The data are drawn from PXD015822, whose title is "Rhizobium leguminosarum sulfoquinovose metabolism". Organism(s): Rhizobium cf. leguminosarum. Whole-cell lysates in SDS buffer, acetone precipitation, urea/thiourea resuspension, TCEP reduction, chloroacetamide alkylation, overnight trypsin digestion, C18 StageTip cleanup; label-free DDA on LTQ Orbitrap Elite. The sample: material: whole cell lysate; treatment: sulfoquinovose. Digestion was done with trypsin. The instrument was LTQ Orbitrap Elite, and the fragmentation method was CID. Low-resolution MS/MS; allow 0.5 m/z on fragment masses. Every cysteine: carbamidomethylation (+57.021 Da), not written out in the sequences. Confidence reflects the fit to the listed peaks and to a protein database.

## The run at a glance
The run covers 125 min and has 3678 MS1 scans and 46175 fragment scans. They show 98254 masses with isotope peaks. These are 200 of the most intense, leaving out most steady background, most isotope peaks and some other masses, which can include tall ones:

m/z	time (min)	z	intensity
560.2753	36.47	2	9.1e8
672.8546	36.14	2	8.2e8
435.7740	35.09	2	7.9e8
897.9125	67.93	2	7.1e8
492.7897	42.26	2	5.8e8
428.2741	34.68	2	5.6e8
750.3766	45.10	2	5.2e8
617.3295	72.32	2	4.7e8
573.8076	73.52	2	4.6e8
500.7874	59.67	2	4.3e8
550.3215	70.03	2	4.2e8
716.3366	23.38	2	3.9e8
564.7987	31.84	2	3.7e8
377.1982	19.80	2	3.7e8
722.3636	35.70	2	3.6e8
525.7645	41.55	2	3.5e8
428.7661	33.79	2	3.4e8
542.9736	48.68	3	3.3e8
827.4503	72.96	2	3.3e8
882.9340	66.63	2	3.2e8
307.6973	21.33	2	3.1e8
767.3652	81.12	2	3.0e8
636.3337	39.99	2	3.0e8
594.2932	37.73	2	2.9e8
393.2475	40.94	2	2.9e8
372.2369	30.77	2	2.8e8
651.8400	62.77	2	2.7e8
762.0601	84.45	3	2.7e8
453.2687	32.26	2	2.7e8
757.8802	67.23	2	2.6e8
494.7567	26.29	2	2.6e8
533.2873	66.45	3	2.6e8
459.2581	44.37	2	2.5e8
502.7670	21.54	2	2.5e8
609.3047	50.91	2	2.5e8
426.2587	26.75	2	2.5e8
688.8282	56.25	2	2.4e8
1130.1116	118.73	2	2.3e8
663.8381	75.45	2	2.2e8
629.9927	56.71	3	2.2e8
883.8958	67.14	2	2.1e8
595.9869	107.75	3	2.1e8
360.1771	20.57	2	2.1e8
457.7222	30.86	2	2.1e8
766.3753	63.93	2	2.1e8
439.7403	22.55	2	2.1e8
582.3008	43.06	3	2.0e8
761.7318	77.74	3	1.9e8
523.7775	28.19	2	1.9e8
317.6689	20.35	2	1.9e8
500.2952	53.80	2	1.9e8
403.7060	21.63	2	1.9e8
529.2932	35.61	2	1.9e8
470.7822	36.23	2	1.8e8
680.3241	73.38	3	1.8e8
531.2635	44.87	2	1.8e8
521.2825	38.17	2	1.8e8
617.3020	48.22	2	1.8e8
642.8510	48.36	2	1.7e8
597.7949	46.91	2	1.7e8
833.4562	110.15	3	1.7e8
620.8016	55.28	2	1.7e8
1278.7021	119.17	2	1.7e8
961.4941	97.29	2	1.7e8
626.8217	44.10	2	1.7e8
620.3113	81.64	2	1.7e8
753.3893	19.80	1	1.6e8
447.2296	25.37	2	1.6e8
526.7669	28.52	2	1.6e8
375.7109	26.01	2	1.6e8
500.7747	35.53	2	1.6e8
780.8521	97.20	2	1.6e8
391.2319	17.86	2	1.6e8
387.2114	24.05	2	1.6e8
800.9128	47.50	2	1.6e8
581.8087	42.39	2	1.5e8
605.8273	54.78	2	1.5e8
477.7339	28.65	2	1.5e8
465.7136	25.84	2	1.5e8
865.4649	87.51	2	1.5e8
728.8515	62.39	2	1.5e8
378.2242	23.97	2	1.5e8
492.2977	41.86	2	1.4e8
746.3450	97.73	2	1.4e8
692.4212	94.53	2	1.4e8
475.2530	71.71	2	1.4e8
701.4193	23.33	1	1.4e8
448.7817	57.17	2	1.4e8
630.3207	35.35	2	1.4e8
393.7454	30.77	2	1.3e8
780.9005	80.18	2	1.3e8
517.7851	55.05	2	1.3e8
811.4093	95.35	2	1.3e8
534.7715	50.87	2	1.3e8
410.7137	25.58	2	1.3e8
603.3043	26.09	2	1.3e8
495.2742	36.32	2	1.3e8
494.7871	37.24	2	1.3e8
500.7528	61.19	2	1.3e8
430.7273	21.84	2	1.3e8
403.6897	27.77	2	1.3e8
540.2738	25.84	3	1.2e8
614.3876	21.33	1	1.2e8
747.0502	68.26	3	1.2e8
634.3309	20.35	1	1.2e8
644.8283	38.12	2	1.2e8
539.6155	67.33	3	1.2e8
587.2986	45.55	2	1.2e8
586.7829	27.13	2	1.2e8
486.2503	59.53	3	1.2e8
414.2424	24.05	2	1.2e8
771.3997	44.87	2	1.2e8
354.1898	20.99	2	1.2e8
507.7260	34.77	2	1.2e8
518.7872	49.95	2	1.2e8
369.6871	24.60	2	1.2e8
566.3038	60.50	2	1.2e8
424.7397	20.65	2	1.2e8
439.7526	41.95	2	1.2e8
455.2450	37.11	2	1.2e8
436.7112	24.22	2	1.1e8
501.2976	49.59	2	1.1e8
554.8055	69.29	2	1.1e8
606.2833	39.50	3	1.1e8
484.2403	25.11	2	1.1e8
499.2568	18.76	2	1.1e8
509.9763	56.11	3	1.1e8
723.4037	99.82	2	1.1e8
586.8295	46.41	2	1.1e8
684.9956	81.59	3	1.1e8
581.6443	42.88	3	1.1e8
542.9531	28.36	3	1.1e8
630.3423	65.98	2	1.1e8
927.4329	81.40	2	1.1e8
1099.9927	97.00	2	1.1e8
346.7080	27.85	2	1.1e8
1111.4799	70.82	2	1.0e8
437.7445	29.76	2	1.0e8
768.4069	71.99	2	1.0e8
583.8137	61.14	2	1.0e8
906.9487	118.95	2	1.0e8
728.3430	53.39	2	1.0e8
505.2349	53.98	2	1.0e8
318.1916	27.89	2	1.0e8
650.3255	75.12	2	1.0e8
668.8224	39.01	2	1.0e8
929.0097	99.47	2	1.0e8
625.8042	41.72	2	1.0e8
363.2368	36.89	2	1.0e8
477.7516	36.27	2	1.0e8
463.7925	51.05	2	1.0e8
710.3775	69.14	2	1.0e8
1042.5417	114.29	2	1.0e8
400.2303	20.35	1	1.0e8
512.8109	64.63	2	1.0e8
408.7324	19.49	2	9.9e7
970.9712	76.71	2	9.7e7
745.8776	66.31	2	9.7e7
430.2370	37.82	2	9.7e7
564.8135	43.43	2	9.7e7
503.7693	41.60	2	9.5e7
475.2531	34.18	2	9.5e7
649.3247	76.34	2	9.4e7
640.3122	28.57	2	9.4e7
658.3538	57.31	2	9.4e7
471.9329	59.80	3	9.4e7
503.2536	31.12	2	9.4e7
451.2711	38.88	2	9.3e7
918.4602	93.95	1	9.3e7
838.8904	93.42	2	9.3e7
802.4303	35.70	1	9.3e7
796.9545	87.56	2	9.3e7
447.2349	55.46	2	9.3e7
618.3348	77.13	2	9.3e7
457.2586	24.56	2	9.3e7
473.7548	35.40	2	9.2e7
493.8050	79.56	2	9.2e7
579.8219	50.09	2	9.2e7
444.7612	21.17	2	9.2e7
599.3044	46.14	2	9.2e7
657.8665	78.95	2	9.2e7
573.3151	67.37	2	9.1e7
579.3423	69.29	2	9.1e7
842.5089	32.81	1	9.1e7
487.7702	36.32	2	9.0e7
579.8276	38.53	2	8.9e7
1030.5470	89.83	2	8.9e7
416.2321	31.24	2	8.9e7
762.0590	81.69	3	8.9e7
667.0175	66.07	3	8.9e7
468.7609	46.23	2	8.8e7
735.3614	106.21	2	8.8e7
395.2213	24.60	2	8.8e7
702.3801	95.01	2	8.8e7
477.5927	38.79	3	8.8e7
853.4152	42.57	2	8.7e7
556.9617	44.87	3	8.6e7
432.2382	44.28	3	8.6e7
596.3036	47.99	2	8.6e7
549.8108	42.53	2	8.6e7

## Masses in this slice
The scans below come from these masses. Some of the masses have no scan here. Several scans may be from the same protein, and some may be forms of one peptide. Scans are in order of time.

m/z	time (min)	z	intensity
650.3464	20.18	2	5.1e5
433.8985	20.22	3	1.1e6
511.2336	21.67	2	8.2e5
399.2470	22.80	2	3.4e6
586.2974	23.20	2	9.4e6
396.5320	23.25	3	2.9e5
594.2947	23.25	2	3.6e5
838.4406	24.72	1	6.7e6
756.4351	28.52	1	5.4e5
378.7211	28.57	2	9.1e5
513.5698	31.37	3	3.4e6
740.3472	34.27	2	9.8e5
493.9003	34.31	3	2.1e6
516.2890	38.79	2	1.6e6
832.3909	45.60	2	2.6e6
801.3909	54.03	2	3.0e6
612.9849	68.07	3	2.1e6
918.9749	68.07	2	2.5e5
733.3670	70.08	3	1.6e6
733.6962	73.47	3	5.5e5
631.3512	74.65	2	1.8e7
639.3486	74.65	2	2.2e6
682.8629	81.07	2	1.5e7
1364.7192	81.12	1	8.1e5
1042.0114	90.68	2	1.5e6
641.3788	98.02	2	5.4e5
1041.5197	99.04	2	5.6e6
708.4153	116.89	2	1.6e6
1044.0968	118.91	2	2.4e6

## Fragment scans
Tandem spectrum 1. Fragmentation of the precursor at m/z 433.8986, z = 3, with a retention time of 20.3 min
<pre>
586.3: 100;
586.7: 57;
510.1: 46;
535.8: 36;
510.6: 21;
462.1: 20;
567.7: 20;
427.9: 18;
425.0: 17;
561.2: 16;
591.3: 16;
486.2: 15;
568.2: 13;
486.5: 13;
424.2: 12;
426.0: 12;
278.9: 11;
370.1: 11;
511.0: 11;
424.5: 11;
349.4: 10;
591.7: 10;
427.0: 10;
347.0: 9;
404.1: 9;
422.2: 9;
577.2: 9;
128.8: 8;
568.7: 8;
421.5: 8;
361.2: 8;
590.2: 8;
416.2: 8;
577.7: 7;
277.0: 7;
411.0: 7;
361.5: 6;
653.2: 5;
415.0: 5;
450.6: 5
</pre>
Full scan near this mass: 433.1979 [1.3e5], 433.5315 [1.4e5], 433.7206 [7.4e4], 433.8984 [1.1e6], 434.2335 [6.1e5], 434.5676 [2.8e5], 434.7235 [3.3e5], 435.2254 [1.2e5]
Fragment ions:
347.0	y3
349.4	y6^2
361.2	b7-H2O^2
415.0	y7^2
427.9	precursor-H2O^3
450.6	y8^2
462.1	y4
486.2	y9^2
535.8	y10^2
561.2	y5
586.3	y11^2
Sequence: KTVAAMHVDATR (0.99)
Protein: Polysaccharide export protein (HLI17_26505, A0A7Y2W7Y9, Rhizobium laguerreae)

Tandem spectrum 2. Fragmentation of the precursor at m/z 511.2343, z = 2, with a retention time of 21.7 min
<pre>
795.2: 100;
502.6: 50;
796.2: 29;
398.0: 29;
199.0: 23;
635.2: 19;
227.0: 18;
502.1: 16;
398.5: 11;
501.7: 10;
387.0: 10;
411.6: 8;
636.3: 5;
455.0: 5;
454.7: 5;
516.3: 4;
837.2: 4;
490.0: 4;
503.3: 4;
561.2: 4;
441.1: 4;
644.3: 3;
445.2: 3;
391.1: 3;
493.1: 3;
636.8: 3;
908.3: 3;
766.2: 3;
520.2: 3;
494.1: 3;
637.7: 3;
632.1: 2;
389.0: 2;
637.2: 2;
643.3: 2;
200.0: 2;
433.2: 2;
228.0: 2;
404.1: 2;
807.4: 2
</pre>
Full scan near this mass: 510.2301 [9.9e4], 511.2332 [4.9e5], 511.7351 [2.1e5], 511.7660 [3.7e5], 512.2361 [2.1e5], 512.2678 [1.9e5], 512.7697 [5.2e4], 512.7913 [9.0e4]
Fragment ions:
199.0	a2
227.0	b2
387.0	b3
391.1	y3
398.0	y6^2
454.7	y7^2
502.6	precursor-H2O^2
520.2	y4
635.2	y5
636.3	y5 iso1
795.2	y6
796.2	y6 iso1
908.3	y7
Sequence: LICDETDR (0.99)
Protein: histidine kinase (BA011_06470, A0A1B1C6R1, Rhizobium leguminosarum)

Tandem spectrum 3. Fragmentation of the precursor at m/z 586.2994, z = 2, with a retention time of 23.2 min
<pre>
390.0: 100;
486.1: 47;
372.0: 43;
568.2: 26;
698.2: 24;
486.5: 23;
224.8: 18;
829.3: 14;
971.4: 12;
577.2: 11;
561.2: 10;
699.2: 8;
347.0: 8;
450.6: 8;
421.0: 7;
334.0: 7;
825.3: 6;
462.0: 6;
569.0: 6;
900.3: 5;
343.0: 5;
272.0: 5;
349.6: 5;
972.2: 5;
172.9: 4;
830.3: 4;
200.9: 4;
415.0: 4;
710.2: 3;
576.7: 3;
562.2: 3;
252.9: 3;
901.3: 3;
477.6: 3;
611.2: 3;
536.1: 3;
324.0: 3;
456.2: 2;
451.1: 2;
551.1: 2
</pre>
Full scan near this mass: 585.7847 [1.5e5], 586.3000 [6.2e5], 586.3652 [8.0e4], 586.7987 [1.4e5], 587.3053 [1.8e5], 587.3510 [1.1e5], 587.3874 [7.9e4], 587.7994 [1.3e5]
Against scan 1, this peptide measures about 128.09 Da lighter. The peaks in common include scan 1's y3, y4, y5, y6^2, y7^2, y8^2 and y9^2.
Fragment ions:
200.9	b2
272.0	b3
343.0	b4
347.0	y3
349.6	y6^2
415.0	y7^2
450.6	y8^2
456.2	b5-H2O
462.0	y4
486.1	y9^2
561.2	y5
562.2	y5 iso1
577.2	precursor-H2O^2
611.2	b6
698.2	y6
699.2	y6 iso1
710.2	b7
825.3	b8
829.3	y7
830.3	y7 iso1
900.3	y8
901.3	y8 iso1
971.4	y9
972.2	y9 iso1
Sequence: TVAAMHVDATR (0.99)
Protein: Polysaccharide export protein (HLI17_26505, A0A7Y2W7Y9, Rhizobium laguerreae)

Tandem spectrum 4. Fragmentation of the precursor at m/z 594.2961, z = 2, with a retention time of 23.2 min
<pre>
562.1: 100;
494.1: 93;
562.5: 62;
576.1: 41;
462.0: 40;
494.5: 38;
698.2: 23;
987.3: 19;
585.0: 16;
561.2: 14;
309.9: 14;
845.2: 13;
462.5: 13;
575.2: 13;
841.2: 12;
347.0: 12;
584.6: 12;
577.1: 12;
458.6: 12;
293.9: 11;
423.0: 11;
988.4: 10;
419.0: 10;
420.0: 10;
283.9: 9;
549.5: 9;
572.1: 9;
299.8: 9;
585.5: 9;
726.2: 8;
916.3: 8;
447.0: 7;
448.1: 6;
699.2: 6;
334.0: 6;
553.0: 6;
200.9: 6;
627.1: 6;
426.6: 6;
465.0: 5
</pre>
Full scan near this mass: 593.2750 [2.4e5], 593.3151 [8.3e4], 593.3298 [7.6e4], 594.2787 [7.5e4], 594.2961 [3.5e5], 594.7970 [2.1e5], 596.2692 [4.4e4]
Compared with scan 3, the neutral mass is about 15.99 Da heavier. Shared peaks include that scan's b2, y3, y4, y5 and y6. Moved by the same mass, divided by the ion's charge: scan 3's b6 to 627.1, b7 to 726.2, b8 to 841.2, y7 to 845.2, y7^2 to 423.0.
Fragment ions:
200.9	b2
347.0	y3
423.0	y7^2
458.6	y8^2
462.0	y4
494.1	y9^2
561.2	y5
585.0	precursor-H2O^2
627.1	b6
698.2	y6
699.2	y6 iso1
726.2	b7
841.2	b8
845.2	y7
916.3	y8
987.3	y9
988.4	y9 iso1
Sequence: TVAAM(+15.99)HVDATR (0.99)
Protein: Polysaccharide export protein (HLI17_26505, A0A7Y2W7Y9, Rhizobium laguerreae)

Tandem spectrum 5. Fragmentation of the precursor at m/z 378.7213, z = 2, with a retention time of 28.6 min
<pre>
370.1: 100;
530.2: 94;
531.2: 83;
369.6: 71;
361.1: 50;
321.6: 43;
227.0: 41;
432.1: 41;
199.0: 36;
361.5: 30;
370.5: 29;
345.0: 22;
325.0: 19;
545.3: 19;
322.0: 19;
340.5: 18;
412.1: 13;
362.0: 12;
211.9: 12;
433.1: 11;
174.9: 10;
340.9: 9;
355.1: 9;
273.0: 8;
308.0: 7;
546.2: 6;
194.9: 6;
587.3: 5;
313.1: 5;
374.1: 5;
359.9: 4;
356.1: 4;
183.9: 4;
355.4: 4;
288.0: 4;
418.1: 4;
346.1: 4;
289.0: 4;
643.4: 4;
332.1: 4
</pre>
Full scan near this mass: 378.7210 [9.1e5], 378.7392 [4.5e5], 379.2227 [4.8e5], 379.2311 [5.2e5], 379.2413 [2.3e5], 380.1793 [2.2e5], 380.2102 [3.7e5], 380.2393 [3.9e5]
Fragment ions:
174.9	y1
183.9	a2
194.9	b2-NH3
211.9	b2
273.0	y5^2
288.0	y2
308.0	b3-NH3
321.6	y6^2
325.0	b3
345.0	y3
369.6	precursor-H2O^2
412.1	b4
432.1	y4
433.1	y4 iso1
545.3	y5
546.2	y5 iso1
Sequence: NPLSGIR (0.99)
Protein: histidine kinase (BA011_06470, A0A1B1C6R1, Rhizobium leguminosarum)

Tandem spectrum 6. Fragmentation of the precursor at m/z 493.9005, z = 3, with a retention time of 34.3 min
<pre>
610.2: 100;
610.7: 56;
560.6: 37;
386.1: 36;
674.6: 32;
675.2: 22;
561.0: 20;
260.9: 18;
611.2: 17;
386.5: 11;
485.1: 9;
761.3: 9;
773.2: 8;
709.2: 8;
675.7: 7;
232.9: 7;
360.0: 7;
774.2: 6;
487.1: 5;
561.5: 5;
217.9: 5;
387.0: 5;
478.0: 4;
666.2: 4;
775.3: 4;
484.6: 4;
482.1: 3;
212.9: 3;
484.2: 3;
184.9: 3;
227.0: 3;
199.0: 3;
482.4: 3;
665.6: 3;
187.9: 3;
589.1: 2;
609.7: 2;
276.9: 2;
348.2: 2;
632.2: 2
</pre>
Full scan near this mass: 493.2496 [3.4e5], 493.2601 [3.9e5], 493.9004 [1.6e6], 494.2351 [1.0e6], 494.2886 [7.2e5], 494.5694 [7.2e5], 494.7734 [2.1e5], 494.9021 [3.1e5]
Fragment ions:
232.9	a2
260.9	b2
360.0	b3
386.1	y6^2
487.1	y8^2
560.6	y9^2
610.2	y10^2
674.6	y11^2
709.2	b6
Sequence: MEVFSDERPVDR (0.90)
Protein: histidine kinase (BA011_06470, A0A1B1C6R1, Rhizobium leguminosarum)

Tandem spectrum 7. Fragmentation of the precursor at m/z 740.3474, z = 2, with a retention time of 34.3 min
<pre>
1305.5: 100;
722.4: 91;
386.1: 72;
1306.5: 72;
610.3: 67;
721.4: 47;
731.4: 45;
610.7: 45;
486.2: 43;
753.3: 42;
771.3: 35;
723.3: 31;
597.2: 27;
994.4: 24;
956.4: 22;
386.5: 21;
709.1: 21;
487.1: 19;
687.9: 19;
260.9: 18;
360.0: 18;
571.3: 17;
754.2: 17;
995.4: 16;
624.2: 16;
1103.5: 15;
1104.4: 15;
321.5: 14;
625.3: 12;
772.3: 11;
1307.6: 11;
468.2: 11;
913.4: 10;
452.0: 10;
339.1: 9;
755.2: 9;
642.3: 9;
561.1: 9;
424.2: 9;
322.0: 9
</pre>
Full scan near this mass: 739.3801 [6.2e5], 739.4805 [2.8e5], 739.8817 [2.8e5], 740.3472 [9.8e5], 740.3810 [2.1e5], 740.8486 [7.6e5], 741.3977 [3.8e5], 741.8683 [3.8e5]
The same neutral mass as scan 6, in a different charge state and at about the same time. The peaks in common include scan 6's b2, b3, b6, y6^2 and y10^2.
Fragment ions:
260.9	b2
360.0	b3
386.1	y6^2
468.2	y4-H2O
486.2	y4
487.1	y4 iso1
561.1	y9^2
610.3	y10^2
624.2	y5-H2O
642.3	y5
709.1	b6
731.4	precursor-H2O^2
771.3	y6
772.3	y6 iso1
956.4	y8-NH3
994.4	b8
995.4	b8 iso1
1103.5	y9-NH3
1305.5	b11
1306.5	b11 iso1
Sequence: MEVFSDERPVDR (0.99)
Protein: histidine kinase (BA011_06470, A0A1B1C6R1, Rhizobium leguminosarum)

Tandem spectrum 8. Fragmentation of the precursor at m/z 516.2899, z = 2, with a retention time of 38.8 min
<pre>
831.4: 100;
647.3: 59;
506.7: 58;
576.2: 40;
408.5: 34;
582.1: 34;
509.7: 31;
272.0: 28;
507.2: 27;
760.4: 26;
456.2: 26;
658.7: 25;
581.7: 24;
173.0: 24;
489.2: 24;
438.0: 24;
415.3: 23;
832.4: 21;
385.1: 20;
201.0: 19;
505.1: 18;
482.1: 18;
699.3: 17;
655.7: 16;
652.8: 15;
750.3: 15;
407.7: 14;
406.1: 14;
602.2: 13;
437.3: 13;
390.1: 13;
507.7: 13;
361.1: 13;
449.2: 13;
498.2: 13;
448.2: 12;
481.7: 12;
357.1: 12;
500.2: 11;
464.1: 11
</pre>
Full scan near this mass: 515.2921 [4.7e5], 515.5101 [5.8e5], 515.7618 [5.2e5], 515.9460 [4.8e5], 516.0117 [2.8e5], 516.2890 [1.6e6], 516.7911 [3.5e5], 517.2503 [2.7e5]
Fragment ions:
173.0	a2
201.0	b2
272.0	b3
357.1	a4
385.1	b4
406.1	y4
456.2	b5
505.1	y5
507.2	precursor-H2O^2
576.2	y6
647.3	y7
760.4	y8
831.4	y9
832.4	y9 iso1
Sequence: SIALAAVDGSK (0.60) / AEALAAEKTK (0.40)
More than one peptide fits the precursor and some of the fragments.
Protein: GCN5 family acetyltransferase (A4U53_03720, A0A179BML7, Rhizobium leguminosarum), if the peptide is right

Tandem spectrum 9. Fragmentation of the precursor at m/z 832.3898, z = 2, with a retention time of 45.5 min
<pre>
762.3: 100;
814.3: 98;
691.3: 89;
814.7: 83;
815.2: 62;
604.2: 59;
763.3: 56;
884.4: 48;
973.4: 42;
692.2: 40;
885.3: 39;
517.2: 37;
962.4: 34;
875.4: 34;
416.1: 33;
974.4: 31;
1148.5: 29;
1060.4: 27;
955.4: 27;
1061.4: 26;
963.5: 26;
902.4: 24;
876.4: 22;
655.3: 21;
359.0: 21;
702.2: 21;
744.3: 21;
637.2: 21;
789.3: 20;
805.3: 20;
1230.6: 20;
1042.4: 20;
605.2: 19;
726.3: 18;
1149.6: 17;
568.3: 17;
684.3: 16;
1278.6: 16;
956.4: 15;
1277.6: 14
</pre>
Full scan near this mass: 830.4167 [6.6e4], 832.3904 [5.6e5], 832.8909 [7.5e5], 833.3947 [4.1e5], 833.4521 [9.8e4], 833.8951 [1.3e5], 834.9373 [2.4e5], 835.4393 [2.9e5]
Fragment ions:
359.0	y3 or a4
416.1	y4
517.2	y5
604.2	y6
605.2	y6 iso1
684.3	b7-H2O
691.3	y7
692.2	y7 iso1
702.2	b7
744.3	y8-H2O
762.3	y8
763.3	y8 iso1
789.3	b8
875.4	y9
876.4	y9 iso1
884.4	b9-H2O
902.4	b9
955.4	b10-H2O
956.4	b10-H2O iso1
962.4	y10
963.5	y10 iso1
973.4	b10
974.4	b10 iso1
1042.4	b11-H2O
1060.4	b11
1148.5	y12
1149.6	y12 iso1
1230.6	b13-H2O
1277.6	y13
Sequence: DASLEDASIASSTGPSR (0.99)
Protein: histidine kinase (BA011_06470, A0A1B1C6R1, Rhizobium leguminosarum)

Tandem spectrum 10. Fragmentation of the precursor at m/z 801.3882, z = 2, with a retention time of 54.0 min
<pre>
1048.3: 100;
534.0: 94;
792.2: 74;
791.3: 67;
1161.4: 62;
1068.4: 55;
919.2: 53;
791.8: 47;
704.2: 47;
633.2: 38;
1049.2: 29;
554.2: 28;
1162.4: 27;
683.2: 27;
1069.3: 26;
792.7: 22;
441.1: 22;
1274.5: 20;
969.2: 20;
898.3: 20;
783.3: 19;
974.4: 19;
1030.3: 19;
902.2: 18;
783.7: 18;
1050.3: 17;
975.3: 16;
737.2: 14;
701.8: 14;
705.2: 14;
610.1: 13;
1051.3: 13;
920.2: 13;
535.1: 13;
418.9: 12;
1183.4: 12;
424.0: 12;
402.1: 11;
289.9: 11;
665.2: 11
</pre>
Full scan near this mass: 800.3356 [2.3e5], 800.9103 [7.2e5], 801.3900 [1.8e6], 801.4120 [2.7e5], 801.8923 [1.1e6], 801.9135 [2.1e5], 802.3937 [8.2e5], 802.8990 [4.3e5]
Fragment ions:
289.9	y2
402.1	y3-NH3
418.9	y3
424.0	b5-NH3
441.1	b5
534.0	y4
535.1	y4 iso1
554.2	b6
633.2	y5
665.2	b7-H2O
683.2	b7
701.8	y12^2
704.2	y6
705.2	y6 iso1
737.2	y13^2
791.3	y7
792.2	precursor-H2O^2
898.3	b9
902.2	y8-NH3
919.2	y8
920.2	y8 iso1
969.2	b10
1030.3	y9-H2O
1048.3	y9
1049.2	y9 iso1
1068.4	b11
1069.3	b11 iso1
1161.4	y10
1162.4	y10 iso1
1183.4	b12
1274.5	y11
Sequence: GAAQLLEQSAVDEDR (0.99)
Protein: histidine kinase (BA011_06470, A0A1B1C6R1, Rhizobium leguminosarum)

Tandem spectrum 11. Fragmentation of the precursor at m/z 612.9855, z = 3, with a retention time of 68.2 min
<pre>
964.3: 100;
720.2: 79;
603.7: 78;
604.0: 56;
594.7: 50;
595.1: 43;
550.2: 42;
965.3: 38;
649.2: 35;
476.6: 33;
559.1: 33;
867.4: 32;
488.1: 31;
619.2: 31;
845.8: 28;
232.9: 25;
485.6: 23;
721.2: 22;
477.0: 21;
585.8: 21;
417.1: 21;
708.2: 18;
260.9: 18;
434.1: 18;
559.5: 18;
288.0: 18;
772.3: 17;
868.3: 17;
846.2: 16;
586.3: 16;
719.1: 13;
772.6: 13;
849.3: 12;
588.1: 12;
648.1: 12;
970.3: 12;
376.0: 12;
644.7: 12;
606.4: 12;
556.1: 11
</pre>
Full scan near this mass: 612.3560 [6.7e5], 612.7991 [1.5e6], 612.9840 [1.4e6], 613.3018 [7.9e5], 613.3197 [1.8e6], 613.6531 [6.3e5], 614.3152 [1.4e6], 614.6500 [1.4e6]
Fragment ions:
434.1	y7^2
476.6	b9-H2O^2
485.6	b9^2
550.2	y4
559.1	b10^2
585.8	b11-H2O^2
588.1	b5
594.7	b11^2
644.7	b12^2
649.2	y5
708.2	b13^2
720.2	y6
721.2	y6 iso1
772.3	b14^2
845.8	b15^2
849.3	y7-H2O
867.4	y7
868.3	y7 iso1
970.3	b9
Sequence: ANMRDPATLFAVQQFK (0.99)
Protein: Polysaccharide export protein (HLI17_26505, A0A7Y2W7Y9, Rhizobium laguerreae)

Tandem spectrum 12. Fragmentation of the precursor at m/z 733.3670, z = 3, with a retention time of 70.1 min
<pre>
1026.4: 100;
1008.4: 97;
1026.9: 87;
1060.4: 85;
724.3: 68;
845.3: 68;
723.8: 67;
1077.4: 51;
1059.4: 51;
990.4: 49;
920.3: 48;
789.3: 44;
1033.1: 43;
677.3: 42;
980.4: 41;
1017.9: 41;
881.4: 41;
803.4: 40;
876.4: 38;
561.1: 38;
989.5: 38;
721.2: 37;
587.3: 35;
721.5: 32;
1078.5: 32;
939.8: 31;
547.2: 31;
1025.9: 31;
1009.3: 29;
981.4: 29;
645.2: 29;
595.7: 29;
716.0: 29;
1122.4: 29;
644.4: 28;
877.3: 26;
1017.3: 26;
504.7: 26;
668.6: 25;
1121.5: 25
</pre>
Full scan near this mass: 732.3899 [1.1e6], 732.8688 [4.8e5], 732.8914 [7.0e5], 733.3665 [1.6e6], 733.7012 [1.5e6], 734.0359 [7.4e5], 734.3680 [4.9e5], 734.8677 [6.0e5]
Fragment ions:
504.7	b8^2
561.1	b9^2
587.3	y5
595.7	y11^2 or b10-H2O^2
677.3	y12^2
789.3	y7
845.3	b7
876.4	y8
877.3	y8 iso1
920.3	b16^2
990.4	y9
1008.4	b8
1009.3	b8 iso1
1017.3	b18-H2O^2
1026.4	b18^2
1077.4	y10
1078.5	y10 iso1
1121.5	b9
Sequence: MEDKDIIYISNSDSVELVK (0.99)
Protein: Polysaccharide export protein (HLI17_26505, A0A7Y2W7Y9, Rhizobium laguerreae)

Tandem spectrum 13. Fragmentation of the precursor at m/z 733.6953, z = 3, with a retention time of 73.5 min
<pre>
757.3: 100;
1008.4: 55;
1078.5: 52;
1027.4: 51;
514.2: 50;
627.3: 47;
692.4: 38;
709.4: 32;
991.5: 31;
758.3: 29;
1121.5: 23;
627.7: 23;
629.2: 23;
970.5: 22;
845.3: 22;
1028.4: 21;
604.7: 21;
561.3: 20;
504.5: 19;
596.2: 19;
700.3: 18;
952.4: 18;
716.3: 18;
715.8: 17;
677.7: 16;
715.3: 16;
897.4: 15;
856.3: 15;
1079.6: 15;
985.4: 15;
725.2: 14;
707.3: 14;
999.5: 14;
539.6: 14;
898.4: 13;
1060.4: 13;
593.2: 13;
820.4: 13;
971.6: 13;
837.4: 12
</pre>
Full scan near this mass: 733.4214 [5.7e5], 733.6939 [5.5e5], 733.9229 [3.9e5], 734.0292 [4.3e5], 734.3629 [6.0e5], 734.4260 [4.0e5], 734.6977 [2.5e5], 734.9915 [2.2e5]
Against scan 12, this peptide measures about 0.98 Da heavier. Shared peaks include scan 12's b7, b8, b9, b9^2 and y12^2.
Fragment ions:
539.6	y10^2
561.3	b9^2
604.7	b10^2
677.7	y12^2
715.3	b6-NH3
845.3	b7
856.3	b15^2
970.5	y17^2
991.5	y9
1008.4	b8
1027.4	b18^2
1078.5	y10
1079.6	y10 iso1
1121.5	b9
Sequence: MEDKDIIYISN(+0.98)SDSVELVK (0.80)
Protein: Polysaccharide export protein (HLI17_26505, A0A7Y2W7Y9, Rhizobium laguerreae), if the peptide is right

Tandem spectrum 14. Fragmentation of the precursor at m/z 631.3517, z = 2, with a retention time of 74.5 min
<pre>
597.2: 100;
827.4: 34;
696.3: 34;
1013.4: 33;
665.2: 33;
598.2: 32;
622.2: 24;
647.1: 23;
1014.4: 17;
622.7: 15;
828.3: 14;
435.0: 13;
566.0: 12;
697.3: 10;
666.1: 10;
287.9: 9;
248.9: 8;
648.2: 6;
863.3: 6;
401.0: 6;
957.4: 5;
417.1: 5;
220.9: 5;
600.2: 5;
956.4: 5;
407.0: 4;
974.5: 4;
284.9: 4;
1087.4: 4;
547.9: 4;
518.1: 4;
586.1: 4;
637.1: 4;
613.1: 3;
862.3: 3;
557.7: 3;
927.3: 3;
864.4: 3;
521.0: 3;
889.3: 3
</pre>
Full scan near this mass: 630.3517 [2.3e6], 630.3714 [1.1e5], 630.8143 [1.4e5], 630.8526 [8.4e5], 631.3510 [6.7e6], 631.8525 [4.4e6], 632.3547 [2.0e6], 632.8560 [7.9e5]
Fragment ions:
220.9	a2
248.9	b2
287.9	b3-H2O
401.0	y3
407.0	a4
417.1	b4-H2O
435.0	b4
547.9	b5-H2O
557.7	y10^2
566.0	b5
597.2	y5
598.2	y5 iso1
622.2	precursor-H2O^2
637.1	a6
647.1	b6-H2O
648.2	b6-H2O iso1
665.2	b6
666.1	b6 iso1
696.3	y6
697.3	y6 iso1
827.4	y7
828.3	y7 iso1
974.5	b9
1013.4	y9
1014.4	y9 iso1
1087.4	b10
Sequence: FTGEMVPVIIR (0.99)
Protein: Polysaccharide export protein (HLI17_26505, A0A7Y2W7Y9, Rhizobium laguerreae)

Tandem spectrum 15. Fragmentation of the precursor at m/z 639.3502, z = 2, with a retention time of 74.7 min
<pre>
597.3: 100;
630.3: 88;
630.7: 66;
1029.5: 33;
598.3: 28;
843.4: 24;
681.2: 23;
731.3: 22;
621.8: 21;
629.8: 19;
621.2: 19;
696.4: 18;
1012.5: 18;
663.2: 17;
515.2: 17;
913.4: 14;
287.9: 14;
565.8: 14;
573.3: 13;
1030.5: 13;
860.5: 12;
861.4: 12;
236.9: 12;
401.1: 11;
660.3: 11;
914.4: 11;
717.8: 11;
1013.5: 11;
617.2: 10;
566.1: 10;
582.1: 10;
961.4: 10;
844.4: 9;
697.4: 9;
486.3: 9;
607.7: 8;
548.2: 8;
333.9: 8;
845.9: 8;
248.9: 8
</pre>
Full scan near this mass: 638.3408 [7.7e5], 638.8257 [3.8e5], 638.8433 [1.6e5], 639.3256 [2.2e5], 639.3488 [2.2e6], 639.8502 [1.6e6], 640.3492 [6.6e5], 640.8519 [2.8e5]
Against scan 14, this peptide measures about 16.00 Da heavier. The peaks in common include scan 14's b2, y3, y5 and y6. Moved by the same mass, divided by the ion's charge: scan 14's b5 to 582.1, b6 to 681.2, y7 to 843.4, y9 to 1029.5, y10^2 to 565.8.
Fragment ions:
248.9	b2
401.1	y3
515.2	y9^2
565.8	y10^2
582.1	b5
597.3	y5
598.3	y5 iso1
630.3	precursor-H2O^2
663.2	b6-H2O
681.2	b6
696.4	y6
697.4	y6 iso1
843.4	y7
844.4	y7 iso1
1029.5	y9
1030.5	y9 iso1
Sequence: FTGEM(+15.99)VPVIIR (0.99)
Protein: Polysaccharide export protein (HLI17_26505, A0A7Y2W7Y9, Rhizobium laguerreae)

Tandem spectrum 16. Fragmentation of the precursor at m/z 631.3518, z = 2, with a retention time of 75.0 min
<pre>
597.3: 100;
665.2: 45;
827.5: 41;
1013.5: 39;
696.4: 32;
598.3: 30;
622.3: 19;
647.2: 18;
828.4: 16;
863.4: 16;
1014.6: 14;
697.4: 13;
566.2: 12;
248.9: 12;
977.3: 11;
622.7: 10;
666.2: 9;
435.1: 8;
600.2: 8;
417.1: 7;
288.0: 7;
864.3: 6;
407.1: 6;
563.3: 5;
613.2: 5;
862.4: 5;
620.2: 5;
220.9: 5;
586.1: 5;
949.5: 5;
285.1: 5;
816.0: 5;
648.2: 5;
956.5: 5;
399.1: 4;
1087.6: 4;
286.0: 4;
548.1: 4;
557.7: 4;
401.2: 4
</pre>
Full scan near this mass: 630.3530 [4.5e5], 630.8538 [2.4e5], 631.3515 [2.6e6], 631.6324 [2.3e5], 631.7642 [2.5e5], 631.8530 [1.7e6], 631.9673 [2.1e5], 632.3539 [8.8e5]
The same precursor as scan 14. Recurring here: that scan's b6, b10, y3, y5, y6, y7, y9 and y10^2.
Fragment ions:
220.9	a2
248.9	b2
288.0	b3-H2O
401.2	y3
407.1	a4
417.1	b4-H2O
435.1	b4
548.1	b5-H2O
557.7	y10^2
566.2	b5
597.3	y5
598.3	y5 iso1
622.3	precursor-H2O^2
647.2	b6-H2O
665.2	b6
666.2	b6 iso1
696.4	y6
697.4	y6 iso1
827.5	y7
828.4	y7 iso1
1013.5	y9
1014.6	y9 iso1
1087.6	b10
Sequence: FTGEMVPVIIR (0.99)
Protein: Polysaccharide export protein (HLI17_26505, A0A7Y2W7Y9, Rhizobium laguerreae)

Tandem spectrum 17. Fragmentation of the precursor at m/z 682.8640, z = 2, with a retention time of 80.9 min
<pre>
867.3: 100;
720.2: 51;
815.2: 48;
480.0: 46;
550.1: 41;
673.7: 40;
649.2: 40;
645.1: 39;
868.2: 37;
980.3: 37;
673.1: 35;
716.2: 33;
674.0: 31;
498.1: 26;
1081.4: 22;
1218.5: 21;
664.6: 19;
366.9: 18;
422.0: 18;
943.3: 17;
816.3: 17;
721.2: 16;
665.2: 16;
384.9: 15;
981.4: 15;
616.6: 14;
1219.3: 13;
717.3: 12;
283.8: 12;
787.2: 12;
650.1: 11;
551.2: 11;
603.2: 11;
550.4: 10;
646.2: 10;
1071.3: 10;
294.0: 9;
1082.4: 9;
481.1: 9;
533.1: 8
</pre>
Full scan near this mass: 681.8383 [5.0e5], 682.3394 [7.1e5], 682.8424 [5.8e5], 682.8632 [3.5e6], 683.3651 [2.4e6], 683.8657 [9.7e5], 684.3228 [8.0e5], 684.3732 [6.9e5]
Compared with scan 11, this peptide measures about 472.22 Da lighter. Recurring here: that scan's y4, y5, y6 and y7. Shifted by that mass: scan 11's b9 to 498.1 (b5 here).
Fragment ions:
283.8	b3
294.0	y2
366.9	b4-H2O
384.9	b4
422.0	y3
480.0	b5-H2O
481.1	b5-H2O iso1
498.1	b5
533.1	y4-NH3
550.1	y4
645.1	b6
646.2	b6 iso1
649.2	y5
650.1	y5 iso1
673.7	precursor-H2O^2
716.2	b7
717.3	b7 iso1
720.2	y6
721.2	y6 iso1
815.2	b8
816.3	b8 iso1
867.3	y7
868.2	y7 iso1
943.3	b9
980.3	y8
981.4	y8 iso1
1071.3	b10
1081.4	y9
1082.4	y9 iso1
1218.5	b11
1219.3	b11 iso1
Sequence: DPATLFAVQQFK (0.99)
Protein: Polysaccharide export protein (HLI17_26505, A0A7Y2W7Y9, Rhizobium laguerreae)

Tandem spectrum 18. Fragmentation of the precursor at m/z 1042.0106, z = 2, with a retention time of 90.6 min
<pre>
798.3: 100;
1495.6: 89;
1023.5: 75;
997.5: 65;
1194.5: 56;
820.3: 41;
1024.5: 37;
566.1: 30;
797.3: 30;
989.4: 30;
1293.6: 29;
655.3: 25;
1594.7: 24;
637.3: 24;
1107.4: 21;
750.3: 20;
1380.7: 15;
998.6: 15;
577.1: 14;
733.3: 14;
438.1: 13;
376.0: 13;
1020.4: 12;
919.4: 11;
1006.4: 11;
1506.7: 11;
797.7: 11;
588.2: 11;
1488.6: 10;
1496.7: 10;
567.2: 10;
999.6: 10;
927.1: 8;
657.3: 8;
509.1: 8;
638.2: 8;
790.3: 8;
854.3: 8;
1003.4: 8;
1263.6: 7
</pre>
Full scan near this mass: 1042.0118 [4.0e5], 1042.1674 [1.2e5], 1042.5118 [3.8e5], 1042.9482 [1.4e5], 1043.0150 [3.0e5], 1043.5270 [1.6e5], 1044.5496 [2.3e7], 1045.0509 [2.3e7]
Fragment ions:
376.0	b3
577.1	y5
588.2	b5
733.3	y7
790.3	b7
798.3	y16^2
820.3	y8
854.3	y17^2
919.4	y9
1003.4	y10-NH3
1020.4	y10
1107.4	y11
1194.5	y12
1263.6	b12
1293.6	y13
1380.7	y14
1488.6	b15-H2O
1495.6	y15
1496.7	y15 iso1
1506.7	b15
1594.7	y16
Sequence: FLDIVN(+0.98)SVSSTVSGVADDTR (0.99)
Protein: Polysaccharide export protein (HLI17_26505, A0A7Y2W7Y9, Rhizobium laguerreae)

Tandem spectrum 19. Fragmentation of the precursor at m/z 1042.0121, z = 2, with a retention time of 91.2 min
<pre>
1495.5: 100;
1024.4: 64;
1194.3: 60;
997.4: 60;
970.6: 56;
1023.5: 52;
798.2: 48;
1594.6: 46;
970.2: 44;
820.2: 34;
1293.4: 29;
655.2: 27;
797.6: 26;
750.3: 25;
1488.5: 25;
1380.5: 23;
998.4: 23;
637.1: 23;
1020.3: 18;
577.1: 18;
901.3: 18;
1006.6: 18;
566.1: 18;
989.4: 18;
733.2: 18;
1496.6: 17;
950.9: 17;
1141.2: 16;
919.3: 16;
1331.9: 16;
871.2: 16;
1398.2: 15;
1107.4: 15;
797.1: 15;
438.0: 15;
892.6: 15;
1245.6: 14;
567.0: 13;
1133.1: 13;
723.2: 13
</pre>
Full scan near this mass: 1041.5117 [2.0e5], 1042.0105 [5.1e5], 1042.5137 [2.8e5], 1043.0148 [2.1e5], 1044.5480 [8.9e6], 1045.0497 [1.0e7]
Same precursor as scan 18. Shared peaks include scan 18's y10, y11, y12, y13, y14, y15, y16 and y16^2.
Fragment ions:
577.1	y5
733.2	y7
798.2	y16^2
820.2	y8
871.2	b8-H2O
901.3	y9-H2O
919.3	y9
1020.3	y10
1107.4	y11
1194.3	y12
1293.4	y13
1380.5	y14
1495.5	y15
1496.6	y15 iso1
1594.6	y16
Sequence: FLDIVN(+0.98)SVSSTVSGVADDTR (0.98)
Protein: Polysaccharide export protein (HLI17_26505, A0A7Y2W7Y9, Rhizobium laguerreae)

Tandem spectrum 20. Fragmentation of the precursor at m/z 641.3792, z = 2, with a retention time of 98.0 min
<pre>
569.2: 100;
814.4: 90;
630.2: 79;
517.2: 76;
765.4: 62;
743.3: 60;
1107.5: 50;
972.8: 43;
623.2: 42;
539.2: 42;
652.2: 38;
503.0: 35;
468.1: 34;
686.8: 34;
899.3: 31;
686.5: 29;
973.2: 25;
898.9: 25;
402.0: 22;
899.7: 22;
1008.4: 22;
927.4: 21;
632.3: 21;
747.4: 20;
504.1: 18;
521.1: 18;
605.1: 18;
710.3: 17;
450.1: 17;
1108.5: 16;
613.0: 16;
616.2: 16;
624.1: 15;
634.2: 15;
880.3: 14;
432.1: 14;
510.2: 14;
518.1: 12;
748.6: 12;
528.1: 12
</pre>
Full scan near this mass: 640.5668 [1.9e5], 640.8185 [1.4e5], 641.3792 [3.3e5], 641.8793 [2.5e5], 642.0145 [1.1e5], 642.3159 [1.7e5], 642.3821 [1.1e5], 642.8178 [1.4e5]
Fragment ions:
402.0	y3
450.1	b5-H2O
468.1	b5
517.2	y4
518.1	y4 iso1
521.1	b6-H2O
539.2	b6
569.2	y10^2
630.2	y5
632.3	precursor-H2O^2
634.2	b7-H2O
652.2	b7
743.3	y6
747.4	b8-H2O
765.4	b8
814.4	y7
880.3	b9
927.4	y8
1008.4	b10
1107.5	b11
1108.5	b11 iso1
Sequence: GSPLLALIDQVR (0.99)
Protein: histidine kinase (BA011_06470, A0A1B1C6R1, Rhizobium leguminosarum)

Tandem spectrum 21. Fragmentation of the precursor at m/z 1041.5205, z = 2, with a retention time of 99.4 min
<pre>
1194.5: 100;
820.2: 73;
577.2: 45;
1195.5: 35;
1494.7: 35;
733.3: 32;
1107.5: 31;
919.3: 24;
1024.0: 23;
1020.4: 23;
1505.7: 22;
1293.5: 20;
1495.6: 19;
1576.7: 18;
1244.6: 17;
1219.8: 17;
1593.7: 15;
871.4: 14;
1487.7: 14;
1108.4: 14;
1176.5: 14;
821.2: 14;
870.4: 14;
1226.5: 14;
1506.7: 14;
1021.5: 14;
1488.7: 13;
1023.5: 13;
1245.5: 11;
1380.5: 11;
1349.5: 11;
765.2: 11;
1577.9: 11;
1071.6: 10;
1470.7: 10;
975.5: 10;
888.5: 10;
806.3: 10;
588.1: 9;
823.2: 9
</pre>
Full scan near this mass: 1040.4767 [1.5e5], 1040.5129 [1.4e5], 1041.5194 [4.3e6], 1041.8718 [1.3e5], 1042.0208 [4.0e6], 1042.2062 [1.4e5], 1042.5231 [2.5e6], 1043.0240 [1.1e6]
Compared with scan 18, the neutral mass is about 0.98 Da lighter. The peaks in common include that scan's y7, y8, y9, y10, y11, y12, y13 and y14.
Fragment ions:
577.2	y5
733.3	y7
820.2	y8
821.2	y8 iso1
870.4	b8-H2O
871.4	b8-NH3
888.5	b8
919.3	y9
975.5	b9
1020.4	y10
1021.5	y10 iso1
1107.5	y11
1108.4	y11 iso1
1176.5	y12-H2O
1194.5	y12
1195.5	y12 iso1
1244.6	b12-H2O
1293.5	y13
1349.5	b13
1380.5	y14
1487.7	b15-H2O
1494.7	y15
1495.6	y15 iso1
1505.7	b15
1506.7	b15 iso1
1576.7	b16
1577.9	b16 iso1
1593.7	y16
Sequence: FLDIVNSVSSTVSGVADDTR (0.55) / FLDIVNSVSSTVSGVTDDAR (0.45)
More than one peptide fits the precursor and some of the fragments.
Protein: Polysaccharide export protein (HLI17_26505, A0A7Y2W7Y9, Rhizobium laguerreae), if the peptide is right

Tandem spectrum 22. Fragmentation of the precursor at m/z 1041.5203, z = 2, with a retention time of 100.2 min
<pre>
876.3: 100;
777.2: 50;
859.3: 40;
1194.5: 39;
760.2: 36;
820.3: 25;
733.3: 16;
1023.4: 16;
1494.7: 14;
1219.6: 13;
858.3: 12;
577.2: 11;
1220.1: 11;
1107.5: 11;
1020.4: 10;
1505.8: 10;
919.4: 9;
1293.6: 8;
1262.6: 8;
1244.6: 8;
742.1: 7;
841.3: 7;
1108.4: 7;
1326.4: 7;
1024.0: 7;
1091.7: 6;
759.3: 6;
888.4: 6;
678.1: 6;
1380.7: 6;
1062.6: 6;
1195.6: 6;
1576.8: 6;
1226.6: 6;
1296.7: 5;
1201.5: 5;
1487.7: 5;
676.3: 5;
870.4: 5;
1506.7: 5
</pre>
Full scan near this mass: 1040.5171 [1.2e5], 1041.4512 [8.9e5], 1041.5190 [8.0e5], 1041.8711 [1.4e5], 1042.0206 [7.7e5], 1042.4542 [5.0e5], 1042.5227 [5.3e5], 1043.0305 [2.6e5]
Relative to scan 18, the neutral mass is about 0.98 Da lighter. Recurring here: scan 18's y7, y8, y9, y10, y11, y12, y13 and y14.
Fragment ions:
577.2	y5
676.3	y6
733.3	y7
820.3	y8
870.4	b8-H2O
888.4	b8
919.4	y9
1020.4	y10
1062.6	b10
1107.5	y11
1108.4	y11 iso1
1194.5	y12
1195.6	y12 iso1
1244.6	b12-H2O
1262.6	b12
1293.6	y13
1380.7	y14
1487.7	b15-H2O
1494.7	y15
1505.8	b15
1506.7	b15 iso1
1576.8	b16
Sequence: FLDIVNSVSSTVSGVADDTR (0.65) / FLDIVNSVSSTVSGVTDDAR (0.30)
More than one peptide fits the precursor and some of the fragments.
Protein: Polysaccharide export protein (HLI17_26505, A0A7Y2W7Y9, Rhizobium laguerreae), if the peptide is right

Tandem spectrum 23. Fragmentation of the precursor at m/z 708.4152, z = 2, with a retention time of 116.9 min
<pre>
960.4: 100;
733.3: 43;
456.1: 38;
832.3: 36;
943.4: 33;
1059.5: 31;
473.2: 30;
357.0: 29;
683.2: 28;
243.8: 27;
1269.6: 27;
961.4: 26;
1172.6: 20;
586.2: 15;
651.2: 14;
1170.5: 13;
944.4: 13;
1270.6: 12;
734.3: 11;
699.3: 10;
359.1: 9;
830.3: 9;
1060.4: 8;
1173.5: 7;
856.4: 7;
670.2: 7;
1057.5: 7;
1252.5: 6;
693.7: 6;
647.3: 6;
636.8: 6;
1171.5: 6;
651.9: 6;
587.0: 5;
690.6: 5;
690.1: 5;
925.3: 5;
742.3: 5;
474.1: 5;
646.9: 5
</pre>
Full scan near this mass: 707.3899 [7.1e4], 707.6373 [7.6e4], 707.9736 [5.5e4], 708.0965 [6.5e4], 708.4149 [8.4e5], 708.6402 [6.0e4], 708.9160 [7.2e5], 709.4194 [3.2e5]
Fragment ions:
243.8	b2
357.0	b3
359.1	y3
456.1	b4
473.2	y4
474.1	y4 iso1
586.2	y5
651.2	y11^2
683.2	b6
699.3	precursor-H2O^2
733.3	y6
734.3	y6 iso1
830.3	b7
832.3	y7
925.3	b8-H2O
943.4	b8
944.4	b8 iso1
960.4	y8
961.4	y8 iso1
1057.5	b9
1059.5	y9
1060.4	y9 iso1
1170.5	b10
1171.5	b10 iso1
1172.6	y10
1173.5	y10 iso1
1252.5	b11-NH3
1269.6	b11
1270.6	b11 iso1
Sequence: DQLVQVFLNLVK (0.99)
Protein: histidine kinase (BA011_06470, A0A1B1C6R1, Rhizobium leguminosarum)

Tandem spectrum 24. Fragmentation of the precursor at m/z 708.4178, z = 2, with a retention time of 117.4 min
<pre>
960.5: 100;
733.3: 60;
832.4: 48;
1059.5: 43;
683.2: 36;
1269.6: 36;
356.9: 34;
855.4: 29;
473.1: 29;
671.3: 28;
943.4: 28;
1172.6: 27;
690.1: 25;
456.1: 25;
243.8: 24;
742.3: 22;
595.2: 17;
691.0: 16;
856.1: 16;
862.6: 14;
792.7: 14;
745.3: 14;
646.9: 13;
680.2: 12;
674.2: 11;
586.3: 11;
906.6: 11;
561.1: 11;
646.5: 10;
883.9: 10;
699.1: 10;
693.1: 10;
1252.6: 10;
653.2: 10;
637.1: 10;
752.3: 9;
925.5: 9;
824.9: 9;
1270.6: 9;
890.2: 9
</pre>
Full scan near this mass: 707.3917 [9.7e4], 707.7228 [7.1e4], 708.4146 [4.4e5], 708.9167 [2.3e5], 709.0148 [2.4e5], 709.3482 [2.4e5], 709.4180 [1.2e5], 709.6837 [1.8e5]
Same precursor as scan 23. Recurring here: that scan's b11, y4, y5, y6, y7, y8, y9 and y10.
Fragment ions:
356.9	b3
456.1	b4 or y4-NH3
473.1	y4
586.3	y5
683.2	b6
699.1	precursor-H2O^2
733.3	y6
832.4	y7
943.4	b8
960.5	y8
1059.5	y9
1172.6	y10
1252.6	b11-NH3
1269.6	b11
1270.6	b11 iso1
Sequence: DQLVQVFLNLVK (0.99)
Protein: histidine kinase (BA011_06470, A0A1B1C6R1, Rhizobium leguminosarum)

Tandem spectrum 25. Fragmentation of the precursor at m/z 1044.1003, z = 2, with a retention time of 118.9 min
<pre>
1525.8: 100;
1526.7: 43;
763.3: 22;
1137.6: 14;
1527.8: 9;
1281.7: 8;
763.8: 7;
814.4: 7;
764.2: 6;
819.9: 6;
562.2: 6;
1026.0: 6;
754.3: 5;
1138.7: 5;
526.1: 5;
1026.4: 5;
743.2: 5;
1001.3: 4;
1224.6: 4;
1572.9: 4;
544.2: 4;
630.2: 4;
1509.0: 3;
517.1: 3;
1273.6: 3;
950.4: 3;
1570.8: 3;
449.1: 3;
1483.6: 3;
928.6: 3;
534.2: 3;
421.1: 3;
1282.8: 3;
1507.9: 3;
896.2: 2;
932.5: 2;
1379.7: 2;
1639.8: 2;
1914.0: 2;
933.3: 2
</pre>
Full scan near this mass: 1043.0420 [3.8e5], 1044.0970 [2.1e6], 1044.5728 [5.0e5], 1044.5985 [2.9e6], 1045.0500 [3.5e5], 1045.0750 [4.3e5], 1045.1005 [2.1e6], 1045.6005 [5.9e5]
Compared with scan 20, the neutral mass is about 805.44 Da heavier. Shared peaks include that scan's y4, y5, y6 and y7. Shifted by that mass: scan 20's b5 to 1273.6 (b12 here), b8 to 1570.8 (b15 here).
Fragment ions:
421.1	a4
449.1	b4
517.1	y4
534.2	a5
544.2	b5-H2O
562.2	b5
630.2	y5
743.2	y6
754.3	y14-H2O^2
763.3	y14^2
814.4	y7
819.9	y15^2
932.5	b9-H2O
950.4	b9
1137.6	y10
1138.7	y10 iso1
1224.6	y11
1273.6	b12
1281.7	y12
1282.8	y12 iso1
1507.9	y14-H2O
1525.8	y14
1526.7	y14 iso1
1570.8	b15
Sequence: ISTFIPFGSPLLALIDQVR (0.99)
Protein: histidine kinase (BA011_06470, A0A1B1C6R1, Rhizobium leguminosarum)

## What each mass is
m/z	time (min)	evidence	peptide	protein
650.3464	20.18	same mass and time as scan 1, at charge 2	KTVAAMHVDATR	Polysaccharide export protein (A0A7Y2W7Y9)
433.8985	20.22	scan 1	KTVAAMHVDATR	Polysaccharide export protein (A0A7Y2W7Y9)
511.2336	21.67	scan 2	LICDETDR	histidine kinase (A0A1B1C6R1)
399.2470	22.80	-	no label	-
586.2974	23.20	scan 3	TVAAMHVDATR	Polysaccharide export protein (A0A7Y2W7Y9)
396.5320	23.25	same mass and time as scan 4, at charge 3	TVAAM(+15.99)HVDATR	Polysaccharide export protein (A0A7Y2W7Y9)
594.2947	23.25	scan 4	TVAAM(+15.99)HVDATR	Polysaccharide export protein (A0A7Y2W7Y9)
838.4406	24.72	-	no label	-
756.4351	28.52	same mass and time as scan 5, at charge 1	NPLSGIR	histidine kinase (A0A1B1C6R1)
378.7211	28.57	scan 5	NPLSGIR	histidine kinase (A0A1B1C6R1)
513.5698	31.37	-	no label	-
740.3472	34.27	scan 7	MEVFSDERPVDR	histidine kinase (A0A1B1C6R1)
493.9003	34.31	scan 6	MEVFSDERPVDR	histidine kinase (A0A1B1C6R1)
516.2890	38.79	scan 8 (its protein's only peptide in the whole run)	SIALAAVDGSK (uncertain)	GCN5 family acetyltransferase (A0A179BML7), if the peptide is right (rests on one peptide)
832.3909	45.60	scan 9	DASLEDASIASSTGPSR	histidine kinase (A0A1B1C6R1)
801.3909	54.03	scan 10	GAAQLLEQSAVDEDR	histidine kinase (A0A1B1C6R1)
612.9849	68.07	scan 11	ANMRDPATLFAVQQFK	Polysaccharide export protein (A0A7Y2W7Y9)
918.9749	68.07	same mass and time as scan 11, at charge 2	ANMRDPATLFAVQQFK	Polysaccharide export protein (A0A7Y2W7Y9)
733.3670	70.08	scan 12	MEDKDIIYISNSDSVELVK	Polysaccharide export protein (A0A7Y2W7Y9)
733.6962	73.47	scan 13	MEDKDIIYISN(+0.98)SDSVELVK (uncertain)	Polysaccharide export protein (A0A7Y2W7Y9), if the peptide is right
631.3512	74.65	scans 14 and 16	FTGEMVPVIIR	Polysaccharide export protein (A0A7Y2W7Y9)
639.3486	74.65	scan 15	FTGEM(+15.99)VPVIIR	Polysaccharide export protein (A0A7Y2W7Y9)
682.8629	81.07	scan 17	DPATLFAVQQFK	Polysaccharide export protein (A0A7Y2W7Y9)
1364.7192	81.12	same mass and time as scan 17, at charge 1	DPATLFAVQQFK	Polysaccharide export protein (A0A7Y2W7Y9)
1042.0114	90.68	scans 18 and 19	FLDIVN(+0.98)SVSSTVSGVADDTR	Polysaccharide export protein (A0A7Y2W7Y9)
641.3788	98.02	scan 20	GSPLLALIDQVR	histidine kinase (A0A1B1C6R1)
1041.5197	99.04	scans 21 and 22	FLDIVNSVSSTVSGVADDTR (uncertain)	Polysaccharide export protein (A0A7Y2W7Y9), if the peptide is right
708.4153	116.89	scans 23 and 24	DQLVQVFLNLVK	histidine kinase (A0A1B1C6R1)
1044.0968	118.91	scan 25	ISTFIPFGSPLLALIDQVR	histidine kinase (A0A1B1C6R1)

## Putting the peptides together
- Scans 1, 3, 4, 11, 12, 14, 15, 16, 17, 18 and 19: 7 peptides of Polysaccharide export protein (HLI17_26505, A0A7Y2W7Y9, Rhizobium laguerreae). These scans cover residues 315-392 of its 403 residues. Scans 13, 21 and 22 may belong here too.
- Scans 2, 5, 6, 7, 9, 10, 20, 23, 24 and 25: 8 peptides of histidine kinase (BA011_06470, A0A1B1C6R1, Rhizobium leguminosarum). These scans cover residues 60-78, 155-176, 181-188, 196-207, 249-260 and 368-384 of its 384 residues.